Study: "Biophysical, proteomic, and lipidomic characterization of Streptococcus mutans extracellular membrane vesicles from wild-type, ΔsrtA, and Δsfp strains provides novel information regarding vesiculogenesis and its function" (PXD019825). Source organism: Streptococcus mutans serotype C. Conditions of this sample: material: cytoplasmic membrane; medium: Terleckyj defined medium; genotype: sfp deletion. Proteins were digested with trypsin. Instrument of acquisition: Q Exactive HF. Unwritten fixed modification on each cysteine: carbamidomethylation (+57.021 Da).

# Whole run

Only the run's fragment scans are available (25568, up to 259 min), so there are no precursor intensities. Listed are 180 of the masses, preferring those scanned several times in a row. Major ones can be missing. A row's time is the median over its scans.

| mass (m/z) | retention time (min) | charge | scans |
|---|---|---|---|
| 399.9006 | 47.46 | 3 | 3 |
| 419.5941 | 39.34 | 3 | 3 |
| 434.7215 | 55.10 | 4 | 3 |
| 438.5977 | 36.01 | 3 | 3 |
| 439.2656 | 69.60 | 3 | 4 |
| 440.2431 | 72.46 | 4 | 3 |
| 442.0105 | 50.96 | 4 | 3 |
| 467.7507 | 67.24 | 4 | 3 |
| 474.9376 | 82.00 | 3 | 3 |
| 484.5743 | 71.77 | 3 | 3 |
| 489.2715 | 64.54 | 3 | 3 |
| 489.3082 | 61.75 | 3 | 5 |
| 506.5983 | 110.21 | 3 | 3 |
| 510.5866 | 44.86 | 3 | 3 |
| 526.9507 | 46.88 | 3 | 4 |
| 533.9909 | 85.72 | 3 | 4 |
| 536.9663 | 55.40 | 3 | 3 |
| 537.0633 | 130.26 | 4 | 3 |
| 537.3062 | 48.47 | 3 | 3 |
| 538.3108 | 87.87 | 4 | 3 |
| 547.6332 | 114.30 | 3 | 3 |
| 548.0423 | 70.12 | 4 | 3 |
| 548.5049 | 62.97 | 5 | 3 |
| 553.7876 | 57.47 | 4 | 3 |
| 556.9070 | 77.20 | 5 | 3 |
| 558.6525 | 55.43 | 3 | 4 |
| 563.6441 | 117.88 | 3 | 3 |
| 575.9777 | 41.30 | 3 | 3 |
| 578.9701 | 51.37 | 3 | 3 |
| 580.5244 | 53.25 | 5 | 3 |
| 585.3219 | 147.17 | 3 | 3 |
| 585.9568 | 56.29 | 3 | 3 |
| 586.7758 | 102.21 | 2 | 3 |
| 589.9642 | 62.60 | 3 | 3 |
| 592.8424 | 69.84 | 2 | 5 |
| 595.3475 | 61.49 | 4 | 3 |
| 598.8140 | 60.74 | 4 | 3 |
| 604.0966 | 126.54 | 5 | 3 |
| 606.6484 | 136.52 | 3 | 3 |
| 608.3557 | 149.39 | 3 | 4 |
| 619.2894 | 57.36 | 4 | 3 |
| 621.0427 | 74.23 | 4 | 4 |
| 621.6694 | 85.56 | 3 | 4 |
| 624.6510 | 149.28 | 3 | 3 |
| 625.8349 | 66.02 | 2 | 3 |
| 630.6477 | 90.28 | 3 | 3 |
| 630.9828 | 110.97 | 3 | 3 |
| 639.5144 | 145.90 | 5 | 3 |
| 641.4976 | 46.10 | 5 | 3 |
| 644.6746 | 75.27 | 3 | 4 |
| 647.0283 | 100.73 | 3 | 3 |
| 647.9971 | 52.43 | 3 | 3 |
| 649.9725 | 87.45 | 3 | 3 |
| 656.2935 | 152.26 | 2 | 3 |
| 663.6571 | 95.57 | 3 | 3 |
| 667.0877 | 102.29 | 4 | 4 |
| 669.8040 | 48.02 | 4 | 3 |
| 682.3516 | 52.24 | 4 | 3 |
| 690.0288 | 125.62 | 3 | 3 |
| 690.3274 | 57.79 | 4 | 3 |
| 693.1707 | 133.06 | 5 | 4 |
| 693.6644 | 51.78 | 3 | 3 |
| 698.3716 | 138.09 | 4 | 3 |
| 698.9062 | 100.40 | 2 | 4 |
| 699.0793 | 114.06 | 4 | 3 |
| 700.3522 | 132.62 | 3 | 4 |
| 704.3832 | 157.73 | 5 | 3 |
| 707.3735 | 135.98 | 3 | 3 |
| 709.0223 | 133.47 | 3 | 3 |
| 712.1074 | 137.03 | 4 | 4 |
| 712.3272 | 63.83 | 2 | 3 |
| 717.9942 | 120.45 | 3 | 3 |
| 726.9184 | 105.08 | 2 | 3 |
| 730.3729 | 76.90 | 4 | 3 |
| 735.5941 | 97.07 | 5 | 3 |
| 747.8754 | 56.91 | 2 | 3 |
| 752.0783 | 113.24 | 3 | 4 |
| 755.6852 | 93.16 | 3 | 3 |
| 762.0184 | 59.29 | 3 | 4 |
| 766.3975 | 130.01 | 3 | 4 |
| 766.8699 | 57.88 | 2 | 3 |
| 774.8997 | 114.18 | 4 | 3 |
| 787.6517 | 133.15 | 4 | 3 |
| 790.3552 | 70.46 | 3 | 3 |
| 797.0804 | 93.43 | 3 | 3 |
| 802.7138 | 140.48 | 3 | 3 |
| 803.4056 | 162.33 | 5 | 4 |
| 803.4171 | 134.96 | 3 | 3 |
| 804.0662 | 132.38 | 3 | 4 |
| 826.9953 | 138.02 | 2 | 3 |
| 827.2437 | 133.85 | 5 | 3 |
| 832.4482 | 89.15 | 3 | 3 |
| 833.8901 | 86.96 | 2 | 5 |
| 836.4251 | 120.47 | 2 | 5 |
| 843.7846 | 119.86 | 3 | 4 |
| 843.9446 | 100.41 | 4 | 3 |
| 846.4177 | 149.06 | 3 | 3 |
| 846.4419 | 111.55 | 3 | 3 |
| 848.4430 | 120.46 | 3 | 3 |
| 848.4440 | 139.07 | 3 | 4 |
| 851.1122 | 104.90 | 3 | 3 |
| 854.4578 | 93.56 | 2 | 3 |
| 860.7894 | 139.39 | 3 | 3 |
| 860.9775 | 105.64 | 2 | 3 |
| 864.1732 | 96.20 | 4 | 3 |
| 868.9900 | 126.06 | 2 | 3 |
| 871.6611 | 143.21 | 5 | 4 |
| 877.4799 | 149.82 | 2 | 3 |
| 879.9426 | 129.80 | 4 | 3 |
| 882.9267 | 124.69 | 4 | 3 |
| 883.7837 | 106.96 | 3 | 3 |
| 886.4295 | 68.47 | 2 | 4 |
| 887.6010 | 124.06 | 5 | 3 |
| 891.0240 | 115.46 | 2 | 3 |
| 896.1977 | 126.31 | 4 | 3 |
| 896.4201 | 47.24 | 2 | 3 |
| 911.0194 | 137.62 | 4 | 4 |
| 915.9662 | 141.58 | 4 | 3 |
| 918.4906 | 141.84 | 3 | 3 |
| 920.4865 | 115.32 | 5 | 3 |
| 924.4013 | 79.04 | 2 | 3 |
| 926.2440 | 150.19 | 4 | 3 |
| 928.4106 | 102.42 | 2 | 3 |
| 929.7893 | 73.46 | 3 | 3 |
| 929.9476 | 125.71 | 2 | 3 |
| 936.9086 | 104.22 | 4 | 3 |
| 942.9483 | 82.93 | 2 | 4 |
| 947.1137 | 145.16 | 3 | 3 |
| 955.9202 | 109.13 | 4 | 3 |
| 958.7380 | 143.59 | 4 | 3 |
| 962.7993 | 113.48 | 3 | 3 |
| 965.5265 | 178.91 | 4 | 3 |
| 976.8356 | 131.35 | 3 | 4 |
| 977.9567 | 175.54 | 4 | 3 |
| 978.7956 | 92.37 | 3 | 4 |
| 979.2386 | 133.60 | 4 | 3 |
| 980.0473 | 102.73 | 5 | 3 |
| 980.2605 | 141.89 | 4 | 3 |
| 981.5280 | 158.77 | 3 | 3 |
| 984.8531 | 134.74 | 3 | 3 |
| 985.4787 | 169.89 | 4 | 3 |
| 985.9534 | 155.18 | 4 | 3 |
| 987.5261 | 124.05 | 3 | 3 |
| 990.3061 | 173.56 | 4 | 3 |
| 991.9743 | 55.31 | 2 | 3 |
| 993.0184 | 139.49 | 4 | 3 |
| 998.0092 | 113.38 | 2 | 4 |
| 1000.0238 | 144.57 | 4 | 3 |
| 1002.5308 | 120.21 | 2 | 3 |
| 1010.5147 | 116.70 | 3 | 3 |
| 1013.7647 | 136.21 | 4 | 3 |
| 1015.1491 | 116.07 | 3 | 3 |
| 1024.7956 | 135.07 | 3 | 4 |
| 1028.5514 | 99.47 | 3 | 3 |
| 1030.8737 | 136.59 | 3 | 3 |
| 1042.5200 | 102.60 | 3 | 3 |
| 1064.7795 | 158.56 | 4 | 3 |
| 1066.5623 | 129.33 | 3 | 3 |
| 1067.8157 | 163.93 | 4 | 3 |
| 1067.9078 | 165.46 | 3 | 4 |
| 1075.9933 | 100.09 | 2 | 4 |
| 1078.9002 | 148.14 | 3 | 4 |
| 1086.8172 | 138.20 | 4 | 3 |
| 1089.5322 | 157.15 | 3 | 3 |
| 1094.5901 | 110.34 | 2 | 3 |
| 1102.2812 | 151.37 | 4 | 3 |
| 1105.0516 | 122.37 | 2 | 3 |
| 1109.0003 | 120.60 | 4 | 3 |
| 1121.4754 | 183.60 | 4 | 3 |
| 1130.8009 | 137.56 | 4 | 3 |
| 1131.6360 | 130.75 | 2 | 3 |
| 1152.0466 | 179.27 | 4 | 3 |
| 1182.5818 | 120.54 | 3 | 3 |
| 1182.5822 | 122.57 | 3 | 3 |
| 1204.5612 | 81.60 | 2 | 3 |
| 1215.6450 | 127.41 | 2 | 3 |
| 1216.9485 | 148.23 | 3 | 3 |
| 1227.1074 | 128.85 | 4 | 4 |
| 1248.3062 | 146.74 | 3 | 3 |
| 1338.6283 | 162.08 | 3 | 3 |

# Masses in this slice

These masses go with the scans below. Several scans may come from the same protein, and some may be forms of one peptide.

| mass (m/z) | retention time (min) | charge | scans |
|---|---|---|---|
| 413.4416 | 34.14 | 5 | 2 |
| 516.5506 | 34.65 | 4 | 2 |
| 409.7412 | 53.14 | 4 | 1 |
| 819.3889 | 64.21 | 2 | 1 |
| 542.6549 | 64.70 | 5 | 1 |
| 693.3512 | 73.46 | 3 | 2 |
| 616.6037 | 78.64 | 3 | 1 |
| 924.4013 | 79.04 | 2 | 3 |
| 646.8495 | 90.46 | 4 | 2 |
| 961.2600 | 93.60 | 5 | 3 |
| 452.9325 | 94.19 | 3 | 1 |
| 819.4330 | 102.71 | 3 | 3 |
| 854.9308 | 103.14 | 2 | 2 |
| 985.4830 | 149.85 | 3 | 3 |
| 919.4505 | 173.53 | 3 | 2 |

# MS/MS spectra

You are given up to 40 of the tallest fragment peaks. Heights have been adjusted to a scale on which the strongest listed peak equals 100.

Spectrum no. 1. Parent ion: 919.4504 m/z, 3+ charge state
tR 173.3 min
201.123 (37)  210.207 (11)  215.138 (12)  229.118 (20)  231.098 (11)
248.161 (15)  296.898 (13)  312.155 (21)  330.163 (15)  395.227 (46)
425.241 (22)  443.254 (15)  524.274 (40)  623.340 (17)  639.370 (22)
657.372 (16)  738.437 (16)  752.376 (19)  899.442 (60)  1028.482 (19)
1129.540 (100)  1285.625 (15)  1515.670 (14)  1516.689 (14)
Ions assigned: [(248.161, "y2 +TK"), (395.227, "y3 +F"), (524.274, "y4 +E"), (623.340, "y5 +V"), (752.376, "y6 +E"), (899.442, "y7 +F"), (1028.482, "y8 +E"), (1129.540, "y9 +T"), (1285.625, "y11 +GV"), (1515.670, "y13 +DD"), (229.118, "b2 +EV"), (330.163, "b3 +T"), (443.254, "b4 +L"), (657.372, "b6 +LT"), (312.155, "b3-H2O"), (425.241, "b4-H2O"), (639.370, "b6-H2O"), (738.437, "b7-H2O"), (201.123, "a2"), (215.138, "int TL"), (231.098, "int TE")]
Candidate peptides:
* EVTLLTVEQDIDDGVTEFEVEFTK: 99%

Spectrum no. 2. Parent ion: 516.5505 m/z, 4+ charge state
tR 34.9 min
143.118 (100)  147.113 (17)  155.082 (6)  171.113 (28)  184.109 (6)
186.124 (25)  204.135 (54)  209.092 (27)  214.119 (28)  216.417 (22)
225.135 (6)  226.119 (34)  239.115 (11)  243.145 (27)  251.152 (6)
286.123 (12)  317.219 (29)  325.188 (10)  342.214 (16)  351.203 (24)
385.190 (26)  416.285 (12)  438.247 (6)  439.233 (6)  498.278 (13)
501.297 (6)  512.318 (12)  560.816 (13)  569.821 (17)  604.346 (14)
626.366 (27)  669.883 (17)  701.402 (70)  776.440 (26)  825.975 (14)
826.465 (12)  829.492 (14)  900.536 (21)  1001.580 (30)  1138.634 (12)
Ions assigned: [(147.113, "y1 +K"), (204.135, "y2 +G"), (317.219, "y3 +I"), (416.285, "y4 +V"), (604.346, "y6 +GM"), (701.402, "y7 +P"), (351.203, "y7^2"), (829.492, "y8 +K"), (900.536, "y9 +A"), (1001.580, "y10 +T"), (501.297, "y10^2"), (1138.634, "y11 +H"), (569.821, "y11^2"), (669.883, "y13^2 +SL"), (776.440, "y15^2 +NV"), (825.975, "y16^2 +V"), (171.113, "b2 +AV"), (512.318, "b5 +NKV"), (626.366, "b6 +N"), (186.124, "y2-H2O"), (560.816, "y11-H2O^2"), (143.118, "a2"), (155.082, "int PG"), (214.119, "int VN"), (239.115, "int HT"), (243.145, "int NK"), (251.152, "int LH"), (286.123, "int PGM"), (342.214, "int VNK"), (385.190, "int PGMV"), (438.247, "int HTAK"), (439.233, "int SLHT"), (498.278, "int PGMVI")]
Candidate peptides:
* AVNKVNVSLHTAKPGMVIGK: 99%

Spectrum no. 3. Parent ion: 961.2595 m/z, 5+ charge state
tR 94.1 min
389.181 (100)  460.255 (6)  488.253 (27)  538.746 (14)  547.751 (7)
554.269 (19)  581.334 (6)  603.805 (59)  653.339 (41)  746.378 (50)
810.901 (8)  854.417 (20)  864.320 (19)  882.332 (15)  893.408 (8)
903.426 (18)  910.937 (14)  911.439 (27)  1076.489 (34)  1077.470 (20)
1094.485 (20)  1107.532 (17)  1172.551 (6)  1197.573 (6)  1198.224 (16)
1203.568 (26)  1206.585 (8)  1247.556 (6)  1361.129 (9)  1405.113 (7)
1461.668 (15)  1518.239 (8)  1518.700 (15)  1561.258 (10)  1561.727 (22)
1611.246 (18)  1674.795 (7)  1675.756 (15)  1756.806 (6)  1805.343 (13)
Ions assigned: none
Candidate peptides: unidentified

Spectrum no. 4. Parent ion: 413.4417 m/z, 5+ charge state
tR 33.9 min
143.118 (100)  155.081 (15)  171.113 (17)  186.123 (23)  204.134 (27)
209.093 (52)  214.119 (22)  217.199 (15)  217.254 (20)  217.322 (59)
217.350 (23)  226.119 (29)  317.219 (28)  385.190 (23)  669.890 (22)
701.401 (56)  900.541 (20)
The same neutral mass as scan 2, in a different charge state. Shared peaks include that scan's b2, y2, y3, y7, y9 and y13^2.
Ions assigned: [(204.134, "y2 +GK"), (317.219, "y3 +I"), (701.401, "y7"), (900.541, "y9 +AK"), (669.890, "y13^2"), (171.113, "b2 +AV"), (186.123, "y2-H2O"), (143.118, "a2"), (155.081, "int PG"), (214.119, "int VN"), (385.190, "int PGMV")]
Candidate peptides:
* AVNKVNVSLHTAKPGMVIGK: 90%

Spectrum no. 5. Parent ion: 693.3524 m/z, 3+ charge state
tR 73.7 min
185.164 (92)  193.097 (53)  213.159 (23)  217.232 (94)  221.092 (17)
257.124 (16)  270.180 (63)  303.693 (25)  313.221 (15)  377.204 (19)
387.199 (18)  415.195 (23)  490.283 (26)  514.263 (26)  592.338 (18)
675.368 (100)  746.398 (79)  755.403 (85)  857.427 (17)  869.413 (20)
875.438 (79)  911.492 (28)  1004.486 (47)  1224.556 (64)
Ions assigned: [(377.204, "y3 +TEK"), (490.283, "y4 +L"), (675.368, "y6 +GQ"), (746.398, "y7 +A"), (875.438, "y8 +E"), (1004.486, "y9 +E"), (1224.556, "y11 +GY"), (869.413, "y16^2"), (213.159, "b2 +LV"), (270.180, "b3 +G"), (592.338, "b7"), (755.403, "b8 +Y"), (911.492, "b10 +VG"), (857.427, "y8-H2O"), (185.164, "a2"), (193.097, "int GY-CO"), (221.092, "int GY"), (257.124, "int AGQ"), (415.195, "int PPGY"), (514.263, "int PPGYV")]
Candidate peptides:
* LVGAPPGYVGYEEAGQLTEK: 99%

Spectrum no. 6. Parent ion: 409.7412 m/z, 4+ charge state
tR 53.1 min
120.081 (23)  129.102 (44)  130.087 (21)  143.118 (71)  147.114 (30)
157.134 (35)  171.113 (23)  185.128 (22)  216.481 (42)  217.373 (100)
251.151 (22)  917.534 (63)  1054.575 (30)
Ions assigned: [(147.114, "y1 +K"), (917.534, "y8"), (1054.575, "y9 +H"), (185.128, "b2 +LA"), (129.102, "y1-H2O"), (130.087, "y1-NH3"), (157.134, "a2")]
Candidate peptides:
* LAVNAIHLDVTDKVK: 90%

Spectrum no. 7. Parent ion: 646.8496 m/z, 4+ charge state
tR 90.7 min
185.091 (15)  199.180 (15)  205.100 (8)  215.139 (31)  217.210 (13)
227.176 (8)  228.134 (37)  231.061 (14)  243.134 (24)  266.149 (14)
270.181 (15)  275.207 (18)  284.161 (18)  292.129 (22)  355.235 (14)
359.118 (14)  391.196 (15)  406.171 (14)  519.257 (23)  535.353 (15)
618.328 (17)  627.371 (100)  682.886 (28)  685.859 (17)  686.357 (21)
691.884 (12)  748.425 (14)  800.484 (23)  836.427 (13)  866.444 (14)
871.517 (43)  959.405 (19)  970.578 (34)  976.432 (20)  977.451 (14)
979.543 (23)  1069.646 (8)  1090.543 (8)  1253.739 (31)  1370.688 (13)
Ions assigned: [(275.207, "y2 +KK"), (535.353, "y4 +FL"), (800.484, "y6 +HQ"), (871.517, "y7 +A"), (970.578, "y8 +V"), (1069.646, "y9 +V"), (1253.739, "y11 +PS"), (627.371, "y11^2"), (691.884, "y12^2 +E"), (748.425, "y13^2 +L"), (228.134, "b2 +LN"), (391.196, "b3 +Y"), (519.257, "b4 +Q"), (618.328, "b5 +V"), (976.432, "b8 +DDQ"), (682.886, "y12-H2O^2"), (959.405, "b8-NH3"), (1090.543, "b19-NH3^2"), (185.091, "int PS"), (199.180, "int LL-CO"), (215.139, "int LE-CO"), (227.176, "int LL"), (231.061, "int DD"), (243.134, "int LE"), (266.149, "int PSV-H2O"), (270.181, "int VVA"), (284.161, "int PSV"), (292.129, "int YQ"), (355.235, "int QLL"), (359.118, "int DDQ"), (406.171, "int NYQ")]
Candidate peptides:
* LNYQVDDQLLEPSVVAHQFLKK: 99%

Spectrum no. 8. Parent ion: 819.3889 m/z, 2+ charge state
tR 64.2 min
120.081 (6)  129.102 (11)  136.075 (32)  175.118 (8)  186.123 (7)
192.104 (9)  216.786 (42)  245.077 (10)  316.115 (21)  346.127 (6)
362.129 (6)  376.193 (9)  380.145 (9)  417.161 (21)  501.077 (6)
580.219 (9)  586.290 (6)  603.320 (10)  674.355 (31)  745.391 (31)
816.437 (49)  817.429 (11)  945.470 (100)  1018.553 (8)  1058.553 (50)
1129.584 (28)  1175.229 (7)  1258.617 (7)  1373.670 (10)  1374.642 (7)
Ions assigned: [(175.118, "y1 +R"), (376.193, "y3 +SN"), (603.320, "y5 +NL"), (674.355, "y6 +A"), (745.391, "y7 +A"), (816.437, "y8 +A"), (945.470, "y9 +E"), (1058.553, "y10 +I"), (1129.584, "y11 +A"), (1258.617, "y12 +E"), (1373.670, "y13 +D"), (380.145, "b3 +YTD"), (580.219, "b5 +EA"), (586.290, "y5-NH3"), (362.129, "b3-H2O"), (245.077, "int DE"), (316.115, "int DEA"), (417.161, "int TDEA"), (136.075, "imm Y")]
Candidate peptides:
* YTDEAIEAAANLSNR: 99%

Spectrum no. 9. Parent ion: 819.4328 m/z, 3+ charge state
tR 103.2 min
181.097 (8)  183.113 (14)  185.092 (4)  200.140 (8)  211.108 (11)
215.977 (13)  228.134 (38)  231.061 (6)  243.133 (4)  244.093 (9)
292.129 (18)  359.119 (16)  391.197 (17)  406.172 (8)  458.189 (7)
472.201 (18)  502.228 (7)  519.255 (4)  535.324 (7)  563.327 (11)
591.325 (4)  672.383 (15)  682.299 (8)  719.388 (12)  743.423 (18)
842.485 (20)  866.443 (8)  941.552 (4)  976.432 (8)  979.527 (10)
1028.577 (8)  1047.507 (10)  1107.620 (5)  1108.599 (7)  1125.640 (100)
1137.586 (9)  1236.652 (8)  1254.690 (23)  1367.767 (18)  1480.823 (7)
Against scan 7, this peptide measures about 128.09 Da lighter. The peaks in common include that scan's b2, b3, b4 and b8. Shifted by that mass: scan 7's y6 to 672.383 (y5 here), y7 to 743.423 (y6 here), y8 to 842.485 (y7 here), y9 to 941.552 (y8 here), y11 to 1125.640 (y10 here).
Ions assigned: [(535.324, "y4"), (672.383, "y5 +H"), (743.423, "y6 +A"), (842.485, "y7 +V"), (941.552, "y8 +V"), (1028.577, "y9 +S"), (1125.640, "y10 +P"), (563.327, "y10^2"), (1254.690, "y11 +E"), (1367.767, "y12 +L"), (1480.823, "y13 +L"), (228.134, "b2 +LN"), (391.197, "b3 +Y"), (519.255, "b4 +Q"), (976.432, "b8"), (1107.620, "y10-H2O"), (1108.599, "y10-NH3"), (1236.652, "y11-H2O"), (211.108, "b2-NH3"), (502.228, "b4-NH3"), (200.140, "a2"), (185.092, "int PS"), (231.061, "int DD"), (243.133, "int LE"), (244.093, "int DQ"), (292.129, "int YQ"), (359.119, "int DDQ"), (406.172, "int NYQ"), (458.189, "int QVDD"), (472.201, "int DDQL"), (591.325, "int PSVVAH")]
Candidate peptides:
* LNYQVDDQLLEPSVVAHQFLK: 99%

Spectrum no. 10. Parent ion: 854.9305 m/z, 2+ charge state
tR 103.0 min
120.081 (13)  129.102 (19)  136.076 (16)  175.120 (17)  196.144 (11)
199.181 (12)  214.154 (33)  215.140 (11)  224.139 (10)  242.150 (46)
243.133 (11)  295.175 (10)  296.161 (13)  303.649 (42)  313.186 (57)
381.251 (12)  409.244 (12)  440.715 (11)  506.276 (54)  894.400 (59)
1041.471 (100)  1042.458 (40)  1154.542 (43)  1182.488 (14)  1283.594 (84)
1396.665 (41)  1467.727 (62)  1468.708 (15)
Ions assigned: [(175.120, "y1 +R"), (506.276, "y4 +SMI"), (894.400, "y8"), (1041.471, "y9 +F"), (1154.542, "y10 +L"), (1283.594, "y11 +E"), (1396.665, "y12 +I"), (1467.727, "y13 +A"), (242.150, "b2 +QL"), (313.186, "b3 +A"), (224.139, "b2-H2O"), (295.175, "b3-H2O"), (296.161, "b3-NH3"), (409.244, "b4-NH3"), (214.154, "a2"), (215.140, "int IE-CO"), (243.133, "int IE"), (120.081, "imm F")]
Candidate peptides:
* QLAIELFGSEDSMIR: 99%

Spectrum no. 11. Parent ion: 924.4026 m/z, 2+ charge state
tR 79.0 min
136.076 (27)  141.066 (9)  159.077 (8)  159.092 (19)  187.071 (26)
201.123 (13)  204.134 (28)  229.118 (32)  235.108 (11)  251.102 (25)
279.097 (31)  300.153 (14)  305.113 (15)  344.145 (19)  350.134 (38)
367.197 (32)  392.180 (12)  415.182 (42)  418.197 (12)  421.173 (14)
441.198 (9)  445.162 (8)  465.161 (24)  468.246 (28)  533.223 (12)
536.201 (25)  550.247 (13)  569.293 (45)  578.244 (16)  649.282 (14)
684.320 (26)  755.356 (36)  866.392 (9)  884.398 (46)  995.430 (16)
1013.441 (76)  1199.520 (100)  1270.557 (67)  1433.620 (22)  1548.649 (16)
Ions assigned: [(204.134, "y2 +GK"), (367.197, "y3 +Y"), (468.246, "y4 +T"), (569.293, "y5 +T"), (684.320, "y6 +D"), (755.356, "y7 +A"), (884.398, "y8 +E"), (1013.441, "y9 +E"), (1199.520, "y10 +W"), (1270.557, "y11 +A"), (1433.620, "y12 +Y"), (1548.649, "y13 +D"), (187.071, "b2 +AD"), (300.153, "b3 +I"), (415.182, "b4 +D"), (578.244, "b5 +Y"), (649.282, "b6 +A"), (866.392, "y8-H2O"), (995.430, "y9-H2O"), (159.077, "a2"), (550.247, "a5"), (201.123, "int DI-CO"), (229.118, "int DI"), (235.108, "int YA"), (251.102, "int DY-CO"), (279.097, "int DY"), (344.145, "int DID"), (350.134, "int DYA"), (392.180, "int IDY"), (136.076, "imm Y"), (159.092, "imm W")]
Candidate peptides:
* ADIDYAWEEADTTYGK: 99%

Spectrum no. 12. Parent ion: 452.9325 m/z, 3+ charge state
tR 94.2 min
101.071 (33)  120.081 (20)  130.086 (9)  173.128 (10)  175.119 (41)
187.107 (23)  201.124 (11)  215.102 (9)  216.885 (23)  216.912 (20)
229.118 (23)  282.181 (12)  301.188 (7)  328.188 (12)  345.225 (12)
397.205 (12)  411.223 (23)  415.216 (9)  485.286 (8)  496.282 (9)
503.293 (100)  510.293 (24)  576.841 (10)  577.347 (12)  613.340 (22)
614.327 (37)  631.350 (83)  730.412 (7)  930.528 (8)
Ions assigned: [(175.119, "y1 +R"), (345.225, "y3 +GI"), (503.293, "y5 +GT"), (631.350, "y6 +Q"), (730.412, "y7 +V"), (930.528, "y9 +SL"), (229.118, "b2 +LD"), (328.188, "b3 +V"), (485.286, "y5-H2O"), (613.340, "y6-H2O"), (614.327, "y6-NH3"), (496.282, "b5-H2O"), (201.124, "a2"), (187.107, "int VS"), (215.102, "int DV"), (101.071, "imm Q")]
Candidate peptides:
* LDVVSLVQGTGIR: 99%

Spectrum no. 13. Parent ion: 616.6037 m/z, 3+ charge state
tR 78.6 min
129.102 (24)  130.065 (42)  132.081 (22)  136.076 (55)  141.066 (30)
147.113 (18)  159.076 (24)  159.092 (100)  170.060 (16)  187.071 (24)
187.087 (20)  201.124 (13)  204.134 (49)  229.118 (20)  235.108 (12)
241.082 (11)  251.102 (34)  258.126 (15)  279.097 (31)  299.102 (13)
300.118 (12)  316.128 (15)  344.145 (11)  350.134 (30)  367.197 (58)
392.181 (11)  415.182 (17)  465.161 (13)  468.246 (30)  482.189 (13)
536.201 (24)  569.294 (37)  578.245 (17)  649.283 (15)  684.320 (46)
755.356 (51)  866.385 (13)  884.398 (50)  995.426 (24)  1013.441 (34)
Same neutral mass as scan 11, at another charge and at about the same time. Recurring here: that scan's y2, y3, y4, y5, y6, y7, y8 and y9.
Ions assigned: [(147.113, "y1 +K"), (204.134, "y2 +G"), (367.197, "y3 +Y"), (468.246, "y4 +T"), (569.294, "y5 +T"), (684.320, "y6 +D"), (755.356, "y7 +A"), (884.398, "y8 +E"), (1013.441, "y9 +E"), (187.071, "b2 +AD"), (415.182, "b4 +ID"), (578.245, "b5 +Y"), (649.283, "b6 +A"), (129.102, "y1-H2O"), (866.385, "y8-H2O"), (995.426, "y9-H2O"), (159.076, "a2"), (201.124, "int DI-CO"), (229.118, "int DI"), (235.108, "int YA"), (251.102, "int DY-CO"), (258.126, "int AW"), (279.097, "int DY"), (316.128, "int WE"), (344.145, "int DID"), (350.134, "int DYA"), (392.181, "int IDY"), (136.076, "imm Y"), (159.092, "imm W")]
Candidate peptides:
* ADIDYAWEEADTTYGK: 99%

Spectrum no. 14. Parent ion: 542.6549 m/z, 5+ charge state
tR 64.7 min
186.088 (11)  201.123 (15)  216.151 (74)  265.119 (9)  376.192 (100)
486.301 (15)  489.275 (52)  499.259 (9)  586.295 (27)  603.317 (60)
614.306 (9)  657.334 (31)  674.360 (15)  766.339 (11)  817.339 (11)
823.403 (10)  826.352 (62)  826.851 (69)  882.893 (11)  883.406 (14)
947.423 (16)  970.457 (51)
Relative to scan 8, the neutral mass is about 1071.47 Da heavier. The peaks in common include scan 8's y3, y5 and y6.
Ions assigned: [(376.192, "y3 +SNR"), (489.275, "y4 +L"), (603.317, "y5 +N"), (674.360, "y6 +A"), (826.352, "b13^2"), (882.893, "b14^2 +I"), (586.295, "y5-NH3"), (657.334, "y6-NH3"), (817.339, "b13-H2O^2"), (265.119, "a2"), (186.088, "int AN"), (201.123, "int LS"), (826.851, "b13^2 iso1")]
Candidate peptides:
* YEDYHHVKYTDEAIEAAANLSNR: 90%

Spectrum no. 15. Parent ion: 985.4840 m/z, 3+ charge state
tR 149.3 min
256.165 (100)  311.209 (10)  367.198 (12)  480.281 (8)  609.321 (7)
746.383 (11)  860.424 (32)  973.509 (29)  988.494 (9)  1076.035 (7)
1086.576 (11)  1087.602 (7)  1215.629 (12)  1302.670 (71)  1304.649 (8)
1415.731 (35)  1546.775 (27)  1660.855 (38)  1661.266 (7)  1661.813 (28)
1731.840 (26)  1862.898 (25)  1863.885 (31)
Ions assigned: [(367.198, "y3 +GYK"), (480.281, "y4 +L"), (609.321, "y5 +E"), (746.383, "y6 +H"), (860.424, "y7 +N"), (973.509, "y8 +I"), (1086.576, "y9 +L"), (1215.629, "y10 +E"), (1302.670, "y11 +S"), (1415.731, "y12 +I"), (1546.775, "y13 +M"), (1660.855, "y14 +N"), (1731.840, "y15 +A"), (1862.898, "y16 +M"), (988.494, "y17^2 +I"), (256.165, "b3 +IAA")]
Candidate peptides:
* IAAMSTTESSIMANMISELINHELGYK: 99%

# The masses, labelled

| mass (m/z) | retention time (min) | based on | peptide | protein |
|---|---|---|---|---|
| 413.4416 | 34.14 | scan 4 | AVNKVNVSLHTAKPGMVIGK | rpsC |
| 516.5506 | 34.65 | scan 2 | AVNKVNVSLHTAKPGMVIGK | rpsC |
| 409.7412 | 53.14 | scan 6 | LAVNAIHLDVTDKVK | ATP-dependent Clp protease ATP-binding subunit (A0AAX1JZI0) |
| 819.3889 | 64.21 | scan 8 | YTDEAIEAAANLSNR | ATP-dependent Clp protease ATP-binding subunit (A0AAX1JZI0) |
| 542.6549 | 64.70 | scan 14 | YEDYHHVKYTDEAIEAAANLSNR | ATP-dependent Clp protease ATP-binding subunit (A0AAX1JZI0) |
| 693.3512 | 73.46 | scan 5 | LVGAPPGYVGYEEAGQLTEK | ATP-dependent Clp protease ATP-binding subunit (A0AAX1JZI0) |
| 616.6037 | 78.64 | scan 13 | ADIDYAWEEADTTYGK | rpsC |
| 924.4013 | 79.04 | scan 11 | ADIDYAWEEADTTYGK | rpsC |
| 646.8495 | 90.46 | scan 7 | LNYQVDDQLLEPSVVAHQFLKK | Osmoprotectant ABC transporter substrate-binding protein (A0AAX1K1X3) |
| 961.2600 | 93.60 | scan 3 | unknown | - |
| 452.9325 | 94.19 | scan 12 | LDVVSLVQGTGIR | ATP-dependent Clp protease ATP-binding subunit (A0AAX1JZI0) |
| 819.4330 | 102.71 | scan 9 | LNYQVDDQLLEPSVVAHQFLK | Osmoprotectant ABC transporter substrate-binding protein (A0AAX1K1X3) |
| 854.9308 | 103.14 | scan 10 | QLAIELFGSEDSMIR | ATP-dependent Clp protease ATP-binding subunit (A0AAX1JZI0) |
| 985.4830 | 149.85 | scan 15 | IAAMSTTESSIMANMISELINHELGYK | Osmoprotectant ABC transporter substrate-binding protein (A0AAX1K1X3) |
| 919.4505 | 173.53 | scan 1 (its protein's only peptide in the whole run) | EVTLLTVEQDIDDGVTEFEVEFTK | PepSY domain-containing protein (A0AAX1K148) (rests on one peptide) |

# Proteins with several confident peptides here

- Scans 2, 4, 11 and 13: 2 peptides of Small ribosomal subunit protein uS3 (rpsC, P59186). These scans cover residues 59-78 and 179-194 of its 217 residues.
- Scans 5, 6, 8, 10, 12 and 14: 6 peptides of ATP-dependent Clp protease ATP-binding subunit (IGS65_005135, A0AAX1JZI0). These scans cover residues 193-205, 309-331, 500-514, 529-548 and 670-684 of its 753 residues.
- Scans 7, 9 and 15: 3 peptides of Osmoprotectant ABC transporter substrate-binding protein (IGS65_007395, A0AAX1K1X3). These scans cover residues 40-66 and 281-302 of its 311 residues.